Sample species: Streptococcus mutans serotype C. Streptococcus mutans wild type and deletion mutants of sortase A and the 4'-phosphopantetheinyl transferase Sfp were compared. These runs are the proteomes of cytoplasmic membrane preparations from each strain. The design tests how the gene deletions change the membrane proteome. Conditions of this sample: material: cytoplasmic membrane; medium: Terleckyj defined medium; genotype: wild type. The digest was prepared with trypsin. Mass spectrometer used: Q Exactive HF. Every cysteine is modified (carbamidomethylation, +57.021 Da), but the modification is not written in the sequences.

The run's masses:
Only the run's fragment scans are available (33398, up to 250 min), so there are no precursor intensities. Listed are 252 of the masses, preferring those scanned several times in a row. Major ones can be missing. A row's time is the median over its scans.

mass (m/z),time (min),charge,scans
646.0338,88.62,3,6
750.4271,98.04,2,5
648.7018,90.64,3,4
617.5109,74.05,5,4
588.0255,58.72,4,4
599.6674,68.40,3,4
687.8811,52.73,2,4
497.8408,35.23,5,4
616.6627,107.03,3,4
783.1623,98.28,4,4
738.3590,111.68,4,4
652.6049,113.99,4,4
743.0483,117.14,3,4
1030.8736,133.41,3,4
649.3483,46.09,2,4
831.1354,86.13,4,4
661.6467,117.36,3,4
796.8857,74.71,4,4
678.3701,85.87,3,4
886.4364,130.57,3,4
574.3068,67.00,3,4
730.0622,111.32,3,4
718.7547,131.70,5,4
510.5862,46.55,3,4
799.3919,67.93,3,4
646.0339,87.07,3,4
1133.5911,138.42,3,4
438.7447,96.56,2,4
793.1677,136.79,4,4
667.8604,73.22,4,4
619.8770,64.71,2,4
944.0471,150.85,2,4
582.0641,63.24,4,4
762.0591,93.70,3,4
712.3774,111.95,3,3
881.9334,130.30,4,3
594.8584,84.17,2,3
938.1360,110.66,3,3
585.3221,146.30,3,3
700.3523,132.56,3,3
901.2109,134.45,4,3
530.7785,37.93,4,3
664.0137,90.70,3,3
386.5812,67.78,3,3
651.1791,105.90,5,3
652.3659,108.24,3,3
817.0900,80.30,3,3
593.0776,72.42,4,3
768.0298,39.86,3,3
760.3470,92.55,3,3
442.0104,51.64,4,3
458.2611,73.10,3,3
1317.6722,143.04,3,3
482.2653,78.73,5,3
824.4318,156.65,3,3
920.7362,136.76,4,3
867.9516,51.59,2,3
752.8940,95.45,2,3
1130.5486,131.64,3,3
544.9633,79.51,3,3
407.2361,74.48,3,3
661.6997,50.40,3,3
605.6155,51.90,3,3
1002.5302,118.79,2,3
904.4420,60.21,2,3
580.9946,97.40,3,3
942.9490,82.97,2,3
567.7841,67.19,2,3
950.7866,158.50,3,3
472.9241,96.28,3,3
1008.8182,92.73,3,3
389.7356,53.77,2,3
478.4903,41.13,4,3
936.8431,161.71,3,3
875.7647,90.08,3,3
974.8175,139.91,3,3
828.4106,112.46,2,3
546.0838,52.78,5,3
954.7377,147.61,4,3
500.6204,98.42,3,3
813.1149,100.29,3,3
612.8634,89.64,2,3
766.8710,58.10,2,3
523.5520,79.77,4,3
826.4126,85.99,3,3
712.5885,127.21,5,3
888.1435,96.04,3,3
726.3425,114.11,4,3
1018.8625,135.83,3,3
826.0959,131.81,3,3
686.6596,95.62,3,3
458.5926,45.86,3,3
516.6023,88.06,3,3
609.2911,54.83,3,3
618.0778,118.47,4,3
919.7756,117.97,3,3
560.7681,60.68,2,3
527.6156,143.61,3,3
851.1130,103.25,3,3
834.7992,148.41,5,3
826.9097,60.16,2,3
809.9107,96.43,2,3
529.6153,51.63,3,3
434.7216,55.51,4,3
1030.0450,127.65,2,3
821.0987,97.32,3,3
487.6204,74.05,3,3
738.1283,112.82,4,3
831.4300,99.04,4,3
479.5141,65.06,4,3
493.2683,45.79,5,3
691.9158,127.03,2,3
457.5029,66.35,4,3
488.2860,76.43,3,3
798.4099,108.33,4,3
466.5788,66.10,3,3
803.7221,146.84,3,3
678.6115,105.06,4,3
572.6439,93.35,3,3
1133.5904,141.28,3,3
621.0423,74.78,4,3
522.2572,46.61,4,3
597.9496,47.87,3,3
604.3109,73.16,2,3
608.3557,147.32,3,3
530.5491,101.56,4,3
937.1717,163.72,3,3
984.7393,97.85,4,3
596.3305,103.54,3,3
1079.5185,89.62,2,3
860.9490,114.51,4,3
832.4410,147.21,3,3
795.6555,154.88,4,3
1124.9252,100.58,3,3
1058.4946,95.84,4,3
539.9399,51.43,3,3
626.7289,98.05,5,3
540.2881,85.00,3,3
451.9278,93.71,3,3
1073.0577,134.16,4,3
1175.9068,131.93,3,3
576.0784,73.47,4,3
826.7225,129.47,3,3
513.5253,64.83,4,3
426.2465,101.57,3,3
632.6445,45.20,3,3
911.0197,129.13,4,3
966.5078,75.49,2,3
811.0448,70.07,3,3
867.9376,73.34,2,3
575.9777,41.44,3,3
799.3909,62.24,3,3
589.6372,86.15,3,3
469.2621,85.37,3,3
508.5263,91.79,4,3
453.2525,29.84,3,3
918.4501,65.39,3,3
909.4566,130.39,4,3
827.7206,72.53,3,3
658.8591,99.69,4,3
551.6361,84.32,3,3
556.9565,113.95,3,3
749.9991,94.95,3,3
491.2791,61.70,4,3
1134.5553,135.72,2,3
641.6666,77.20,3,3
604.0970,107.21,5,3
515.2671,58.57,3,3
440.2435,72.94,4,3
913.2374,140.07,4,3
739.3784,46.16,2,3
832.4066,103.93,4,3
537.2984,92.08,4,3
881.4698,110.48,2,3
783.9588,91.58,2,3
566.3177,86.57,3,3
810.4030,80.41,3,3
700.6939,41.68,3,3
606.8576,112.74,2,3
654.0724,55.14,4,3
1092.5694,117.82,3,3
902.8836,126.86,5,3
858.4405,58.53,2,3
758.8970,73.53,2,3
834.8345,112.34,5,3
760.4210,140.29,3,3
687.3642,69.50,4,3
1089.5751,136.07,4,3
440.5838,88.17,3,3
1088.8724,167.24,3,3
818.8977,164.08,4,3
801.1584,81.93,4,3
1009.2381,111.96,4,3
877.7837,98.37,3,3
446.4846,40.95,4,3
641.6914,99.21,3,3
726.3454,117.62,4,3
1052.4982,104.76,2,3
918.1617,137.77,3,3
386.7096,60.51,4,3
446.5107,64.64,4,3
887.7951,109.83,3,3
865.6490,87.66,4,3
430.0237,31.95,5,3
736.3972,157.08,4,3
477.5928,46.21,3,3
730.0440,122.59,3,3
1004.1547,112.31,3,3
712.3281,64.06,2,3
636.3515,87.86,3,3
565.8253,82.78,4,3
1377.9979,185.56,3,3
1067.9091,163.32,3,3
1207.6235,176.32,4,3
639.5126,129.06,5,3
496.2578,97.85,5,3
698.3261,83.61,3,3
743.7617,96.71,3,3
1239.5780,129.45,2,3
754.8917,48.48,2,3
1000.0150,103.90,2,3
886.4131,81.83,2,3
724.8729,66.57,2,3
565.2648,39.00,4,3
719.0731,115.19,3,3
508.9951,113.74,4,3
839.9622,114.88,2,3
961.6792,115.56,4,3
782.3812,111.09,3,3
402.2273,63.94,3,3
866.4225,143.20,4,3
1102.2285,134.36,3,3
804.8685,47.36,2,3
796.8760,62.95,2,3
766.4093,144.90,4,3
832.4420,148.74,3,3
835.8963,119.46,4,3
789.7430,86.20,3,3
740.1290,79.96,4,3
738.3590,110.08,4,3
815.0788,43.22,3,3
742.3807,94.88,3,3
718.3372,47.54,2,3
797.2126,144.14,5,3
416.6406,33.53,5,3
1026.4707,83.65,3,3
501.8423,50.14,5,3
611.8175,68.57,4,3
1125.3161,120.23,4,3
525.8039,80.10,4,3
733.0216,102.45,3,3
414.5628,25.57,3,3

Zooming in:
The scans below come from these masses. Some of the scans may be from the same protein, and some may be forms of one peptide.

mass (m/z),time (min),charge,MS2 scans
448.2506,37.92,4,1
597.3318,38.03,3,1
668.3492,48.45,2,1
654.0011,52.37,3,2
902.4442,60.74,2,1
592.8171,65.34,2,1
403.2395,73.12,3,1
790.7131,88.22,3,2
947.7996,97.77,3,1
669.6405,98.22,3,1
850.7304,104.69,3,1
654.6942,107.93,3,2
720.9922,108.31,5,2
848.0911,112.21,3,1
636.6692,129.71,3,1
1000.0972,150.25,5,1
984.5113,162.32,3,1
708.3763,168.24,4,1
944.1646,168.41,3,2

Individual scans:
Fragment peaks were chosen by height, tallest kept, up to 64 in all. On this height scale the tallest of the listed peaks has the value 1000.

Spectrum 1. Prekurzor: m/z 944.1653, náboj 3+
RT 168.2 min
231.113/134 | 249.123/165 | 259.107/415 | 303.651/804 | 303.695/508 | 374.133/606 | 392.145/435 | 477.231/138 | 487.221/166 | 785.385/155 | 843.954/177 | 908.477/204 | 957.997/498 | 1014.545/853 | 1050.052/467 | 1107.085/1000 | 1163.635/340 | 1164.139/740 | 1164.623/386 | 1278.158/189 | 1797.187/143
Interpretation: EFDLLNALVENINQVMTREELLAR
Assignment confidence: 0.90
Source protein: Transcriptional regulatory protein DltR (gcrR, Q9S151)
Annotation: y14²⁺ at 843.954 | y15²⁺ +E at 908.477 | y16²⁺ +V at 957.997 | y17²⁺ +L at 1014.545 | y18²⁺ +A at 1050.052 | y19²⁺ +N at 1107.085 | y20²⁺ +L at 1163.635 | b3 +EFD at 392.145 | b2-H2O at 259.107 | b3-H2O at 374.133 | b4-H2O at 487.221 | b7-H2O at 785.385 | a2 at 249.123 | y20²⁺+i at 1164.139

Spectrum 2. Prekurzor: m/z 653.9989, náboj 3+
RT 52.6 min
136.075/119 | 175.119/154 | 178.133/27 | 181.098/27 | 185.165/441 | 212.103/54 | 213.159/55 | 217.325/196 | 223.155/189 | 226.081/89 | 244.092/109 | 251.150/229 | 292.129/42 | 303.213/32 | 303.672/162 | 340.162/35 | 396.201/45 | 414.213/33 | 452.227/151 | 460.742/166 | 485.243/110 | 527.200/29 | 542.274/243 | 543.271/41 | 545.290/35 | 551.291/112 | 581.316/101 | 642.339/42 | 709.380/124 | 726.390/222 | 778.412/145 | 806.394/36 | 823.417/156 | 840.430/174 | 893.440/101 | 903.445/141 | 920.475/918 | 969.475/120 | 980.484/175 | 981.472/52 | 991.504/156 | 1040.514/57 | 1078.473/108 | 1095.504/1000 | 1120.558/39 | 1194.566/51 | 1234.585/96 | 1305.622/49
Interpretation: HLYQLANEAPNQFMKR
Assignment confidence: 0.99
Source protein: Amino acid permease (IGS65_001410, A0AAX1K3E6)
Annotation: y1 +R at 175.119 | y2 +K at 303.213 | y4 +FM at 581.316 | y5 +Q at 709.380 | y6 +N at 823.417 | y7 +P at 920.475 | y7²⁺ at 460.742 | y8 +A at 991.504 | y9 +E at 1120.558 | y10 +N at 1234.585 | y11 +A at 1305.622 | b2 +HL at 251.150 | b3 +Y at 414.213 | b4 +Q at 542.274 | b6 +LA at 726.390 | b7 +N at 840.430 | b8 +E at 969.475 | b8²⁺ at 485.243 | b9 +A at 1040.514 | b15²⁺ at 893.440 | y6-NH3 at 806.394 | y7-NH3 at 903.445 | y7-NH3²⁺ at 452.227 | b3-H2O at 396.201 | a2 at 223.155 | int PN at 212.103 | int NE-H2O at 226.081 | int NE at 244.092 | int YQ at 292.129 | int PNQ at 340.162 | immonium Y at 136.075

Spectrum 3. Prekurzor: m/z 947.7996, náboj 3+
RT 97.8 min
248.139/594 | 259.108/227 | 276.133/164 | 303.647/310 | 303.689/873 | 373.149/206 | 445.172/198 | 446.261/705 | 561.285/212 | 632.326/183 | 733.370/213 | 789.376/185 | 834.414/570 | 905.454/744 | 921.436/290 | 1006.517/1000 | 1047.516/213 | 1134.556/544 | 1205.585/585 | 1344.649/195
Interpretation: unassigned

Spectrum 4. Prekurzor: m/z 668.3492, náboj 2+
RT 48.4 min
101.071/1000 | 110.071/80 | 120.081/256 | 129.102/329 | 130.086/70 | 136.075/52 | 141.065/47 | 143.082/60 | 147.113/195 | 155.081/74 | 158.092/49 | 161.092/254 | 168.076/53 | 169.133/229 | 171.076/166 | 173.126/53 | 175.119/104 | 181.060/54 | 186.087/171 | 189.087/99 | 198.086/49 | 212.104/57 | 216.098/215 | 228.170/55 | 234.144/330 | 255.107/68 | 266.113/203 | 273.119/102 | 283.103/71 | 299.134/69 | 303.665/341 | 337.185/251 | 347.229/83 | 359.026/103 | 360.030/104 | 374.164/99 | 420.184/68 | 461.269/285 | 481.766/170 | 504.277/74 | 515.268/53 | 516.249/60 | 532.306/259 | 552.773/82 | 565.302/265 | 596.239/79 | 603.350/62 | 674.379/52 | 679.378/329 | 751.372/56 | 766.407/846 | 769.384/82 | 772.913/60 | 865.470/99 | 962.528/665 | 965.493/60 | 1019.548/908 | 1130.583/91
Interpretation: TSQGPVSFANISK
Assignment confidence: 0.99
Source protein: Amino acid permease (IGS65_001410, A0AAX1K3E6)
Annotation: y1 +K at 147.113 | y2 +S at 234.144 | y3 +I at 347.229 | y4 +N at 461.269 | y5 +A at 532.306 | y6 +F at 679.378 | y7 +S at 766.407 | y8 +V at 865.470 | y9 +P at 962.528 | y9²⁺ at 481.766 | y10 +G at 1019.548 | b2 +TS at 189.087 | b4 +QG at 374.164 | y1-H2O at 129.102 | y1-NH3 at 130.086 | y11-NH3 at 1130.583 | y11-H2O²⁺ at 565.302 | b2-H2O at 171.076 | b3-H2O at 299.134 | a2 at 161.092 | int GP at 155.081 | int QG-CO at 158.092 | int QG at 186.087 | int SQ-H2O at 198.086 | int SQ at 216.098 | int SQG-H2O at 255.107 | int SQG at 273.119 | int SFAN at 420.184 | immonium Q at 101.071 | immonium F at 120.081

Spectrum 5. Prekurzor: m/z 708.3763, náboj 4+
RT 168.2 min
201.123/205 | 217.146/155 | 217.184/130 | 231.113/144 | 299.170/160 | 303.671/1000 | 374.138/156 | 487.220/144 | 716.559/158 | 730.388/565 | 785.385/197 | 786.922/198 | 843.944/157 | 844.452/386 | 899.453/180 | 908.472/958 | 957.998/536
Same neutral mass as scan 1, in a different charge state and at about the same time. Shared peaks include scan 1's y14²⁺, y15²⁺ and y16²⁺.
Interpretation: EFDLLNALVENINQVMTREELLAR
Assignment confidence: 0.60
Source protein: Transcriptional regulatory protein DltR (gcrR, Q9S151), if the peptide is right
Annotation: y12²⁺ at 730.388 | y13²⁺ +I at 786.922 | y14²⁺ +N at 843.944 | y15²⁺ +E at 908.472 | y16²⁺ +V at 957.998 | int VM at 231.113 | int LNA at 299.170

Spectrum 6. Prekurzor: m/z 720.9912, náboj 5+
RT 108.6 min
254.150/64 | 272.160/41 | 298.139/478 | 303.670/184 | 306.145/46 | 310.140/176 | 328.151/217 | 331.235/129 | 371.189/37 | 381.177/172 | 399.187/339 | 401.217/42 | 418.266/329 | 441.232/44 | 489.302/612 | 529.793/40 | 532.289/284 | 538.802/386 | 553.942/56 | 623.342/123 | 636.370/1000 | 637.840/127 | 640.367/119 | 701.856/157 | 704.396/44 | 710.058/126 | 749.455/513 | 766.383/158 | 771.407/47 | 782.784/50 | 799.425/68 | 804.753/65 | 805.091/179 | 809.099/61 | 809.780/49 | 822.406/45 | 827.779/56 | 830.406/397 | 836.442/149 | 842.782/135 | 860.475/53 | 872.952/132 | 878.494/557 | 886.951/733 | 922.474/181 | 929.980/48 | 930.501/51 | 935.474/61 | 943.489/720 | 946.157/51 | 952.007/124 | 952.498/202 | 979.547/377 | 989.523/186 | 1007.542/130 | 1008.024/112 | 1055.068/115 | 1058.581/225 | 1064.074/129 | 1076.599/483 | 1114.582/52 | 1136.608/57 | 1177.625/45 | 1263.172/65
Interpretation: no peptide assigned

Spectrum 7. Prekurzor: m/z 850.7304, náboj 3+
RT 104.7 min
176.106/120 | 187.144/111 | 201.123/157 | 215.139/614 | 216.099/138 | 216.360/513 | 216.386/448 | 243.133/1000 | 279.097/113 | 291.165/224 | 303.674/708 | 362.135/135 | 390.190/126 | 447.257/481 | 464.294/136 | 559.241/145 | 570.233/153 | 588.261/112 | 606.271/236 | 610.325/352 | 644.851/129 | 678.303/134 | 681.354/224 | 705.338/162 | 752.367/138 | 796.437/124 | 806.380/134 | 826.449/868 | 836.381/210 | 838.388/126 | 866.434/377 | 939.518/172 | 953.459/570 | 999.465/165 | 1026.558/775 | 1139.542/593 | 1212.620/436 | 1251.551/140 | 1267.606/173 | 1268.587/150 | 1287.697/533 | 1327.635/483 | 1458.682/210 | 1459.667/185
Interpretation: FTNEDVVYDTVQWSNAAYGVGSK
Assignment confidence: 0.90
Source protein: Putative reductase (A0A0A1H7R0)
Annotation: y3 +GSK at 291.165 | y5 +GV at 447.257 | y6 +Y at 610.325 | y7 +A at 681.354 | y9 +NA at 866.434 | y10 +S at 953.459 | y11 +W at 1139.542 | y12 +Q at 1267.606

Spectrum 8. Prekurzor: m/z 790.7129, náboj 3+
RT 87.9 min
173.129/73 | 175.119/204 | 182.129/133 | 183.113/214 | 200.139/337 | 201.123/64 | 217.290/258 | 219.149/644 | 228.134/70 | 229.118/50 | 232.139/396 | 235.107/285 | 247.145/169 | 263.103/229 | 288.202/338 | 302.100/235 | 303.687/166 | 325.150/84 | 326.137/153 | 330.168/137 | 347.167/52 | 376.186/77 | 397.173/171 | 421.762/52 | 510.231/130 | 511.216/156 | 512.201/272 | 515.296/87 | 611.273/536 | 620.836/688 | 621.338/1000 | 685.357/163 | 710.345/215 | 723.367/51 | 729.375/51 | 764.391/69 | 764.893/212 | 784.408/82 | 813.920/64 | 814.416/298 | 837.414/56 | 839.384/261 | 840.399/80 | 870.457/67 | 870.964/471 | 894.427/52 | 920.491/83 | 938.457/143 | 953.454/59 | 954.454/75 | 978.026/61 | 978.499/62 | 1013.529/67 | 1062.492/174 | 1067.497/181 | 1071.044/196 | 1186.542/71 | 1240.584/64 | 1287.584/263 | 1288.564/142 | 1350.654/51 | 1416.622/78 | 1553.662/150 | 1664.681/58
Interpretation: FVSLELQHEGYEVEVTYDGR
Assignment confidence: 0.99
Source protein: Transcriptional regulatory protein DltR (gcrR, Q9S151)
Annotation: y1 +R at 175.119 | y2 +G at 232.139 | y3 +D at 347.167 | y4 +Y at 510.231 | y5 +T at 611.273 | y6 +V at 710.345 | y7 +E at 839.384 | y8 +V at 938.457 | y9 +E at 1067.497 | y11 +GY at 1287.584 | y12 +E at 1416.622 | y13 +H at 1553.662 | y18²⁺ at 1062.492 | b2 +FV at 247.145 | a2 at 219.149 | int SLE at 330.168

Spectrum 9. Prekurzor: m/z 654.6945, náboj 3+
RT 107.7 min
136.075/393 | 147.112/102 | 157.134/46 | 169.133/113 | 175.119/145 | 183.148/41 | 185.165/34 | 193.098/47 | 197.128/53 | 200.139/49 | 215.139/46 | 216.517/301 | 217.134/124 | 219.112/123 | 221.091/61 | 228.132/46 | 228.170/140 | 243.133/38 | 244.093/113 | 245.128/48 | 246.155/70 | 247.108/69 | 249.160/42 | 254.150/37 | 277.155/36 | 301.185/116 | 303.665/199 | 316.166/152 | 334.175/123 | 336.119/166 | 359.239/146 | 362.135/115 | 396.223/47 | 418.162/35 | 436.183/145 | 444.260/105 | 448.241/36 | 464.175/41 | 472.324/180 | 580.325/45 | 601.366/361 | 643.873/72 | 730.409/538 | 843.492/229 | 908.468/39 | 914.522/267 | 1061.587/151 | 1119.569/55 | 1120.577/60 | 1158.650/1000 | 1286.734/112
Interpretation: GADGYIVKPFAIEELLAR
Assignment confidence: 0.99
Source protein: Transcriptional regulatory protein DltR (gcrR, Q9S151)
Annotation: y1 +R at 175.119 | y2 +A at 246.155 | y3 +L at 359.239 | y4 +L at 472.324 | y5 +E at 601.366 | y5²⁺ at 301.185 | y6 +E at 730.409 | y7 +I at 843.492 | y8 +A at 914.522 | y9 +F at 1061.587 | y10 +P at 1158.650 | y11 +K at 1286.734 | y11²⁺ at 643.873 | b3 +GAD at 244.093 | b5 +GY at 464.175 | b11 at 1119.569 | a5 at 436.183 | int GY-CO at 193.098 | int IE-CO at 215.139 | int PF-CO at 217.134 | int FA at 219.112 | int GY at 221.091 | int VK at 228.170 | int IE at 243.133 | int PF at 245.128 | int YI-CO at 249.160 | int YI at 277.155 | int PFA at 316.166 | int GYI at 334.175 | int DGY at 336.119 | int KPFA at 444.260 | immonium Y at 136.075 | b11+i at 1120.577

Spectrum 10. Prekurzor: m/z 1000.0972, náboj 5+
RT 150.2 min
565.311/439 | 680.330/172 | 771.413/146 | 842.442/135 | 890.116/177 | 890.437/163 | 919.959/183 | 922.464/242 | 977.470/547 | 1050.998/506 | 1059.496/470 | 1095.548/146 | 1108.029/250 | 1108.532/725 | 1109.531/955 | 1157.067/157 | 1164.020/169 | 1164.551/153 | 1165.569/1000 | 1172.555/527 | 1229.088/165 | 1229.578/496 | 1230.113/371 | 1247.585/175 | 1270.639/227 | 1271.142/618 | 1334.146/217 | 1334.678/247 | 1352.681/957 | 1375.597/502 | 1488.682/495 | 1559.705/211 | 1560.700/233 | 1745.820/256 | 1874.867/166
Interpretation: no peptide assigned

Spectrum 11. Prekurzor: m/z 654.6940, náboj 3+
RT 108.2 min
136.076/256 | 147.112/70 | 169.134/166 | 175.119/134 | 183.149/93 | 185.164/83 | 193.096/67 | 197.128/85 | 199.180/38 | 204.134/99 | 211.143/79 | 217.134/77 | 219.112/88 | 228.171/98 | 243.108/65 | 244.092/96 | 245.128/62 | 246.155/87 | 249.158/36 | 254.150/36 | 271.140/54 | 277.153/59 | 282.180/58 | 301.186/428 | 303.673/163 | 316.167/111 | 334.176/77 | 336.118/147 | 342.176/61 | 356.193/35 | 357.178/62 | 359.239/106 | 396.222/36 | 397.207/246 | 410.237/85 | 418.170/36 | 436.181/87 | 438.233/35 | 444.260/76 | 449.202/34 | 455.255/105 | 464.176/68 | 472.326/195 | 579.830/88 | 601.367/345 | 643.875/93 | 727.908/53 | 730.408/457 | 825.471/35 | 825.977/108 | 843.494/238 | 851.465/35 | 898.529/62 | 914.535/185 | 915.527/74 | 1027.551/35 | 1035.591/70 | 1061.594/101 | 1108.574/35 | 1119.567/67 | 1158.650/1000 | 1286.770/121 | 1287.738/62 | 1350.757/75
Same precursor as scan 9. Shared peaks include scan 9's y5, y5²⁺, y6, y7, y8, y9, y10 and y11²⁺.
Interpretation: GADGYIVKPFAIEELLAR
Assignment confidence: 0.99
Source protein: Transcriptional regulatory protein DltR (gcrR, Q9S151)
Annotation: y1 +R at 175.119 | y2 +A at 246.155 | y3 +L at 359.239 | y4 +L at 472.326 | y5 +E at 601.367 | y5²⁺ at 301.186 | y6 +E at 730.408 | y7 +I at 843.494 | y8 +A at 914.535 | y9 +F at 1061.594 | y10 +P at 1158.650 | y10²⁺ at 579.830 | y11²⁺ +K at 643.875 | b3 +GAD at 244.092 | b5 +GY at 464.176 | b11 at 1119.567 | y7-H2O at 825.471 | a5 at 436.181 | int PF-CO at 217.134 | int FA at 219.112 | int VK at 228.171 | int PF at 245.128 | int YI-CO at 249.158 | int YI at 277.153 | int PFA at 316.167 | int GYI at 334.176 | int DGY at 336.118 | int KPFA at 444.260 | int DGYI at 449.202 | immonium Y at 136.076

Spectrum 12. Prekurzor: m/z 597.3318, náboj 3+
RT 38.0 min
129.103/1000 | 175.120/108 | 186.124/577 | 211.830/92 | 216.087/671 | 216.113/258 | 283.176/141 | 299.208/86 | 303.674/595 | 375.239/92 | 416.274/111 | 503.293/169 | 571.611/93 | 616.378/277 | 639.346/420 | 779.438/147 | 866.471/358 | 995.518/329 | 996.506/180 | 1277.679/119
Interpretation: GKIDVPGKESYIQTVR
Assignment confidence: 0.99
Source protein: Transcriptional regulatory protein DltR (gcrR, Q9S151)
Annotation: y1 +R at 175.120 | y3 +TV at 375.239 | y4 +Q at 503.293 | y5 +I at 616.378 | y6 +Y at 779.438 | y7 +S at 866.471 | y8 +E at 995.518 | y11 +PGK at 1277.679 | y11²⁺ at 639.346 | b2 +GK at 186.124 | b3 +I at 299.208 | int PGK at 283.176

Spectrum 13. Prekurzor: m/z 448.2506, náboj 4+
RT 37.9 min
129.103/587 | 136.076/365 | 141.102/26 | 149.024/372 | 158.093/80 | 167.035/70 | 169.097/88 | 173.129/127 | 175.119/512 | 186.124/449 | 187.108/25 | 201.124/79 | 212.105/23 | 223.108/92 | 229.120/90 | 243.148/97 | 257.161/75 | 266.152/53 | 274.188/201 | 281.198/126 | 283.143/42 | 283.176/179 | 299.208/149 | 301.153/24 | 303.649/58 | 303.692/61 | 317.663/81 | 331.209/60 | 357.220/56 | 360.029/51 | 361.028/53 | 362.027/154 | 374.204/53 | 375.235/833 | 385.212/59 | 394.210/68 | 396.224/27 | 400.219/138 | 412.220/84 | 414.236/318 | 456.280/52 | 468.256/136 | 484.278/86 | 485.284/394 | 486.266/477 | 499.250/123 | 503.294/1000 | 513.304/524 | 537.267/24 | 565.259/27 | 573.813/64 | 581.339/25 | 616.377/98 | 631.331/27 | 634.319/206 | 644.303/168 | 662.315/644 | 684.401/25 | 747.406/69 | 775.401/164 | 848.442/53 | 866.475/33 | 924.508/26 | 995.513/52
The same neutral mass as scan 12, at another charge and at about the same time. Recurring here: scan 12's b2, b3, y1, y3, y4, y5, y7 and y8.
Interpretation: GKIDVPGKESYIQTVR
Assignment confidence: 0.99
Source protein: Transcriptional regulatory protein DltR (gcrR, Q9S151)
Annotation: y1 +R at 175.119 | y2 +V at 274.188 | y3 +T at 375.235 | y4 +Q at 503.294 | y5 +I at 616.377 | y7 +SY at 866.475 | y8 +E at 995.513 | b2 +GK at 186.124 | b3 +I at 299.208 | b4 +D at 414.236 | b5 +V at 513.304 | b9 at 924.508 | y1-NH3 at 158.093 | y2-NH3 at 257.161 | y4-H2O at 485.284 | y4-NH3 at 486.266 | y4-H2O²⁺ at 243.148 | b2-NH3 at 169.097 | b3-H2O at 281.198 | b3-H2O²⁺ at 141.102 | b4-H2O at 396.224 | int TV-CO at 173.129 | int TV at 201.124 | int ID at 229.120 | int PGK at 283.176 | int PGKE at 412.220 | int KIDV at 456.280 | int PGKES at 499.250 | int PGKESY at 662.315 | immonium Y at 136.076

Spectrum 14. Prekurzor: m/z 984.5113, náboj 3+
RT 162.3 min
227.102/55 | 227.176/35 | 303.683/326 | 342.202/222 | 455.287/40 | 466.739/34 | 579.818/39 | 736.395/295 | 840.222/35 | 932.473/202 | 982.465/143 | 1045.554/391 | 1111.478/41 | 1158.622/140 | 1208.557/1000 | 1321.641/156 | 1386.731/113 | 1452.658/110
Interpretation: ALEKDFDLILLDLMLPEMDGYEVIR
Assignment confidence: 0.90
Source protein: Transcriptional regulatory protein DltR (gcrR, Q9S151)
Annotation: y6 at 736.395 | y8 +MD at 982.465 | y10 +PE at 1208.557 | y11 +L at 1321.641 | y12 +M at 1452.658 | b8 at 932.473 | b8²⁺ at 466.739 | b9 +I at 1045.554 | b10 +L at 1158.622 | b10²⁺ at 579.818 | b12 +LD at 1386.731 | int PE at 227.102 | int LI at 227.176 | int DLI at 342.202 | int DLIL at 455.287

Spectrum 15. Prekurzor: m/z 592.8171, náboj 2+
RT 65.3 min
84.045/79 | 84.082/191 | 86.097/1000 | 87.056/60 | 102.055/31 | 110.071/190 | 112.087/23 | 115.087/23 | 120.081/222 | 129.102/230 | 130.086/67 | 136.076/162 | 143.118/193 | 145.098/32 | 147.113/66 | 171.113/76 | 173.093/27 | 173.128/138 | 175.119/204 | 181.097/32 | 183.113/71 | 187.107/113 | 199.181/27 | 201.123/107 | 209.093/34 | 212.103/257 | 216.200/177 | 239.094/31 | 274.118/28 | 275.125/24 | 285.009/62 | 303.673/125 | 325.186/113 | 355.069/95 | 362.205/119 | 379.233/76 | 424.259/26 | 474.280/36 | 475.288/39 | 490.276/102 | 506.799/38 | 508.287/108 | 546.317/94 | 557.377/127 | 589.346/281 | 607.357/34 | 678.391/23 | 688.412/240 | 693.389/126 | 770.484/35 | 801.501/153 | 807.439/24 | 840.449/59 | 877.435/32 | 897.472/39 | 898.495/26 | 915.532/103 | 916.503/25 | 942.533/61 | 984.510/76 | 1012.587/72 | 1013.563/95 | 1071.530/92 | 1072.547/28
Interpretation: ISSGFFAINTK
Assignment confidence: 0.99
Source protein: Putative reductase (A0A0A1H7R0)
Annotation: y1 +K at 147.113 | y3 +NT at 362.205 | y4 +I at 475.288 | y5 +A at 546.317 | y6 +F at 693.389 | y7 +F at 840.449 | y8 +G at 897.472 | y9 +S at 984.510 | y10 +S at 1071.530 | b2 +IS at 201.123 | y1-H2O at 129.102 | y1-NH3 at 130.086 | b2-H2O at 183.113 | a2 at 173.128 | immonium K-NH3 at 84.082 | immonium L/I at 86.097 | immonium N at 87.056 | immonium F at 120.081

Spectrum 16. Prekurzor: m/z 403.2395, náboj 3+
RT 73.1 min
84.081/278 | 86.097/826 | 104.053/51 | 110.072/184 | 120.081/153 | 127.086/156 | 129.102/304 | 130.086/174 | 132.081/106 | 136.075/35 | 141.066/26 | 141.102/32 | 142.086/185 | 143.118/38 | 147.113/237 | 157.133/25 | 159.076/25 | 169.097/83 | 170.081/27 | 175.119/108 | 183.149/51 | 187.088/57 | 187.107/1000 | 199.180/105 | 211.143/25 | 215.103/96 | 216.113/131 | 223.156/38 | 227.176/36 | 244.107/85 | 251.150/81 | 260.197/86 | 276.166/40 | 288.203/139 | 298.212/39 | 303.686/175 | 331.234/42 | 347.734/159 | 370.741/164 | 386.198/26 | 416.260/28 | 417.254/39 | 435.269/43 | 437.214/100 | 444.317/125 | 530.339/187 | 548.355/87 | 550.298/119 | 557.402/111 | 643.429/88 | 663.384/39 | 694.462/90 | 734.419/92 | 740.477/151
Interpretation: DVADIHILALK
Assignment confidence: 0.99
Source protein: NAD-dependent epimerase/dehydratase domain-containing protein (SMU_383c, Q8DVT4)
Annotation: y1 +K at 147.113 | y2 +L at 260.197 | y3 +A at 331.234 | y4 +L at 444.317 | y5 +I at 557.402 | y6 +H at 694.462 | y6²⁺ at 347.734 | b2 +DV at 215.103 | y1-H2O at 129.102 | y1-NH3 at 130.086 | a2 at 187.107 | int IL-CO at 199.180 | int IH-CO at 223.156 | int IL at 227.176 | int IH at 251.150 | int ILA at 298.212 | int HILA at 435.269 | int ADIH at 437.214 | immonium K-NH3 at 84.081 | immonium L/I at 86.097 | immonium H at 110.072
Another precursor seems to contribute: GWLLPIINKR (3+, m/z 403.92): y1 at 175.119 | b2 at 244.107 | y3 at 417.254 | y4 at 530.339 | y5 at 643.429 | y6 at 740.477

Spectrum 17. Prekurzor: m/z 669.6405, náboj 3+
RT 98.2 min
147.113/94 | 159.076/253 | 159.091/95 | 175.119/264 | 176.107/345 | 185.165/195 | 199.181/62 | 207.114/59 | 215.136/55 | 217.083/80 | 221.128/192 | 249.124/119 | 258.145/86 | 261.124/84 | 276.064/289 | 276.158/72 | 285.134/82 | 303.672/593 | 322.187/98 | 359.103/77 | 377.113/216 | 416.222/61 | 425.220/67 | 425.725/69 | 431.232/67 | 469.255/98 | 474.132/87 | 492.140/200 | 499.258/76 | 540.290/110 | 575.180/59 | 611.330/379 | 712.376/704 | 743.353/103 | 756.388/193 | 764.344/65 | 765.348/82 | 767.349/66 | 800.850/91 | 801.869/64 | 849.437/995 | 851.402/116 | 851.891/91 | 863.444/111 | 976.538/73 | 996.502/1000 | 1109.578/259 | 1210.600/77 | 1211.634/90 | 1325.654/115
Interpretation: SAFTDCDTLFHTAAFFR
Assignment confidence: 0.99
Source protein: NAD-dependent epimerase/dehydratase domain-containing protein (SMU_383c, Q8DVT4)
Annotation: y1 +R at 175.119 | y2 +F at 322.187 | y3 +F at 469.255 | y4 +A at 540.290 | y5 +A at 611.330 | y6 +T at 712.376 | y7 +H at 849.437 | y7²⁺ at 425.220 | y8 +F at 996.502 | y9 +L at 1109.578 | y11 +DT at 1325.654 | y12²⁺ +C at 743.353 | y13²⁺ +D at 800.850 | b2 +SA at 159.076 | y7-H2O²⁺ at 416.222 | int TD at 217.083 | int FT-CO at 221.128 | int FT at 249.124 | int DC at 276.064 | int FH at 285.134 | int TDC-H2O at 359.103 | int TDC at 377.113 | int TDCD at 492.140 | y7²⁺+i at 425.725

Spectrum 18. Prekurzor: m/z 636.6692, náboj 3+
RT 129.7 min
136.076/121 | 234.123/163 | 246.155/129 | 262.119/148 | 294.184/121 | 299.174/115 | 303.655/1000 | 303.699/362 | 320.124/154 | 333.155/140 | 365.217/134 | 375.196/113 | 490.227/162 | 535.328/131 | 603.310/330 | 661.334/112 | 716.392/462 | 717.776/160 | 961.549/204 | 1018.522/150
Interpretation: GDFVSLAEQAVQQGIAFK
Assignment confidence: 0.90
Source protein: Putative reductase (A0A0A1H7R0)
Annotation: y2 +FK at 294.184 | y3 +A at 365.217 | y5 +GI at 535.328 | y9 at 961.549 | b3 +GDF at 320.124

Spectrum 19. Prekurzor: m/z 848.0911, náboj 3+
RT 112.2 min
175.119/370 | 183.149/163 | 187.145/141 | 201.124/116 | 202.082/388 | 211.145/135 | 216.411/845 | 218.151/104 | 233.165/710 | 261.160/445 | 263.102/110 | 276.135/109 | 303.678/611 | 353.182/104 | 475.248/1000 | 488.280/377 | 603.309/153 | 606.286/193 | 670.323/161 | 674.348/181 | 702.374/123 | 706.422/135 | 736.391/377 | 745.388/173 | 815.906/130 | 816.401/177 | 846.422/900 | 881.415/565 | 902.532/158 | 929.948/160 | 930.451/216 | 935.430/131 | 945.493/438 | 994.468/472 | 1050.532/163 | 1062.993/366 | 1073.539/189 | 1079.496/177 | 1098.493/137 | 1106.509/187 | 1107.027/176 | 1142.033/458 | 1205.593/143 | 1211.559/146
Interpretation: DFDLILLDLM(ox)LPEM(ox)DGYEVIR
Assignment confidence: 0.90
Source protein: Transcriptional regulatory protein DltR (gcrR, Q9S151)
Annotation: y1 +R at 175.119 | y6 at 736.391 | b2 +DF at 263.102 | b8 at 945.493 | b10 +LM(ox) at 1205.593

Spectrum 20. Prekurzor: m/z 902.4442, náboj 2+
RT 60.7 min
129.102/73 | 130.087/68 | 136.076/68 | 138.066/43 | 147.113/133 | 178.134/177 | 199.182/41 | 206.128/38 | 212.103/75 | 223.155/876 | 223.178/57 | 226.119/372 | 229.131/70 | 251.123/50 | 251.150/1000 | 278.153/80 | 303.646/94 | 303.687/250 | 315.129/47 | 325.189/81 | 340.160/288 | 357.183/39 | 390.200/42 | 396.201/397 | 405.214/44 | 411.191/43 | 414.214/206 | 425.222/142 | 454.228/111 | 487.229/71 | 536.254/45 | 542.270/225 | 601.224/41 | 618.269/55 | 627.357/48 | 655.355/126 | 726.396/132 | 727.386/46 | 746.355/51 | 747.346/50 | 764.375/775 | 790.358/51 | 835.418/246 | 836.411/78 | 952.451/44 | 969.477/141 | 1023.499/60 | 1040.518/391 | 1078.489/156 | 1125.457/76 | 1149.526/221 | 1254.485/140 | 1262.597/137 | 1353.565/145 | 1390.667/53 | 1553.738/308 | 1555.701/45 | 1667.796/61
Compared with scan 2, this peptide measures about 156.10 Da lighter. Shared peaks include scan 2's b2, b3, b4, b6, b8 and b9. Moved by the same mass: that scan's y2 to 147.113 (y1 here), y4 to 425.222 (y3 here), y7 to 764.375 (y6 here), y8 to 835.418 (y7 here), y10 to 1078.489 (y9 here).
Interpretation: HLYQLANEAPNQFMK
Assignment confidence: 0.99
Source protein: Amino acid permease (IGS65_001410, A0AAX1K3E6)
Annotation: y1 +K at 147.113 | y2 +M at 278.153 | y3 +F at 425.222 | y6 +PNQ at 764.375 | y7 +A at 835.418 | y9 +NE at 1078.489 | y10 +A at 1149.526 | y11 +L at 1262.597 | y12 +Q at 1390.667 | y13 +Y at 1553.738 | b2 +HL at 251.150 | b3 +Y at 414.214 | b4 +Q at 542.270 | b5 +L at 655.355 | b6 +A at 726.396 | b8 +NE at 969.477 | b9 +A at 1040.518 | y1-H2O at 129.102 | y1-NH3 at 130.087 | y4-NH3 at 536.254 | y6-NH3 at 747.346 | b3-H2O at 396.201 | b8-NH3 at 952.451 | b9-NH3 at 1023.499 | a2 at 223.155 | a5 at 627.357 | int PN at 212.103 | int ANE at 315.129 | int PNQ at 340.160 | int LYQ at 405.214 | int PNQF at 487.229 | int PNQFM at 618.269 | immonium Y at 136.076

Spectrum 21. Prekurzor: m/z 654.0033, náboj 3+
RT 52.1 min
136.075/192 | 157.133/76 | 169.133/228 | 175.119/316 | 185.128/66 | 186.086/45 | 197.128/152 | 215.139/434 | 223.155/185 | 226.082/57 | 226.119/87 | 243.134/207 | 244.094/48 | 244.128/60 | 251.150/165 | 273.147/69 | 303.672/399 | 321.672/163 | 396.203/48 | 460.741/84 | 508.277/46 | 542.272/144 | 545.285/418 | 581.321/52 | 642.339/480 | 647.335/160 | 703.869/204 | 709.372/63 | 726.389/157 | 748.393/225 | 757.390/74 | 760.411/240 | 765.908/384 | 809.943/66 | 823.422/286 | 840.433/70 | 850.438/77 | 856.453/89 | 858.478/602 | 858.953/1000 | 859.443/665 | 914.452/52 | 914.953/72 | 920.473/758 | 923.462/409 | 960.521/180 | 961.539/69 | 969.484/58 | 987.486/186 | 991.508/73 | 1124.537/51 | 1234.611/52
Same precursor as scan 2. Recurring here: that scan's y1, y4, y5, y6, y7, y7²⁺, y8 and y10.
Interpretation: HLYQLANEAPNQFMKR
Assignment confidence: 0.99
Source protein: Amino acid permease (IGS65_001410, A0AAX1K3E6)
Annotation: y1 +R at 175.119 | y4 +FMK at 581.321 | y5 +Q at 709.372 | y6 +N at 823.422 | y7 +P at 920.473 | y7²⁺ at 460.741 | y8 +A at 991.508 | y10 +NE at 1234.611 | b2 +HL at 251.150 | b4 +YQ at 542.272 | b6 +LA at 726.389 | b7 +N at 840.433 | b8 +E at 969.484 | b3-H2O at 396.203 | a2 at 223.155 | immonium Y at 136.075

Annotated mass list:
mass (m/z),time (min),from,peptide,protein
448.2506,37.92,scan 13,GKIDVPGKESYIQTVR,gcrR
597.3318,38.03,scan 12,GKIDVPGKESYIQTVR,gcrR
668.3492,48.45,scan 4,TSQGPVSFANISK,Amino acid permease (A0AAX1K3E6)
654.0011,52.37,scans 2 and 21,HLYQLANEAPNQFMKR,Amino acid permease (A0AAX1K3E6)
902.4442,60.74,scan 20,HLYQLANEAPNQFMK,Amino acid permease (A0AAX1K3E6)
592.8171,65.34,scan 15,ISSGFFAINTK,Putative reductase (A0A0A1H7R0)
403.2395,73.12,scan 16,DVADIHILALK,NAD-dependent epimerase/dehydratase domain-containing protein (Q8DVT4)
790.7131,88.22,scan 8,FVSLELQHEGYEVEVTYDGR,gcrR
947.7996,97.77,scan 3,unlabelled,-
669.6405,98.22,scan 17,SAFTDCDTLFHTAAFFR,NAD-dependent epimerase/dehydratase domain-containing protein (Q8DVT4)
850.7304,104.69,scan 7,FTNEDVVYDTVQWSNAAYGVGSK,Putative reductase (A0A0A1H7R0)
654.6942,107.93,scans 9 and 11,GADGYIVKPFAIEELLAR,gcrR
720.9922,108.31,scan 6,unlabelled,-
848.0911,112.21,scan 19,DFDLILLDLM(ox)LPEM(ox)DGYEVIR,gcrR
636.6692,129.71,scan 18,GDFVSLAEQAVQQGIAFK,Putative reductase (A0A0A1H7R0)
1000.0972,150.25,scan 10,unlabelled,-
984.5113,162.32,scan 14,ALEKDFDLILLDLMLPEMDGYEVIR,gcrR
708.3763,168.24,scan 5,EFDLLNALVENINQVMTREELLAR (uncertain),"gcrR, if the peptide is right"
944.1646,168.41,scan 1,EFDLLNALVENINQVMTREELLAR,gcrR

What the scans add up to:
- Scans 1, 8, 9, 11, 12, 13, 14 and 19: 6 peptides of Transcriptional regulatory protein DltR (gcrR, Q9S151). These scans cover residues 17-36, 42-66, 95-112, 160-183 and 205-220 of its 230 residues. Scan 5 may belong here too.
- Scans 2, 4, 20 and 21: 3 peptides of Amino acid permease (IGS65_001410, A0AAX1K3E6). These scans cover residues 190-202 and 321-336 of its 465 residues.
- Scans 7, 15 and 18: 3 peptides of Putative reductase (A0A0A1H7R0). These scans cover residues 47-57, 290-312 and 345-362 of its 496 residues.
- Scans 16 and 17: 2 peptides of NAD-dependent epimerase/dehydratase domain-containing protein (SMU_383c, Q8DVT4). These scans cover residues 73-89 and 225-235 of its 348 residues.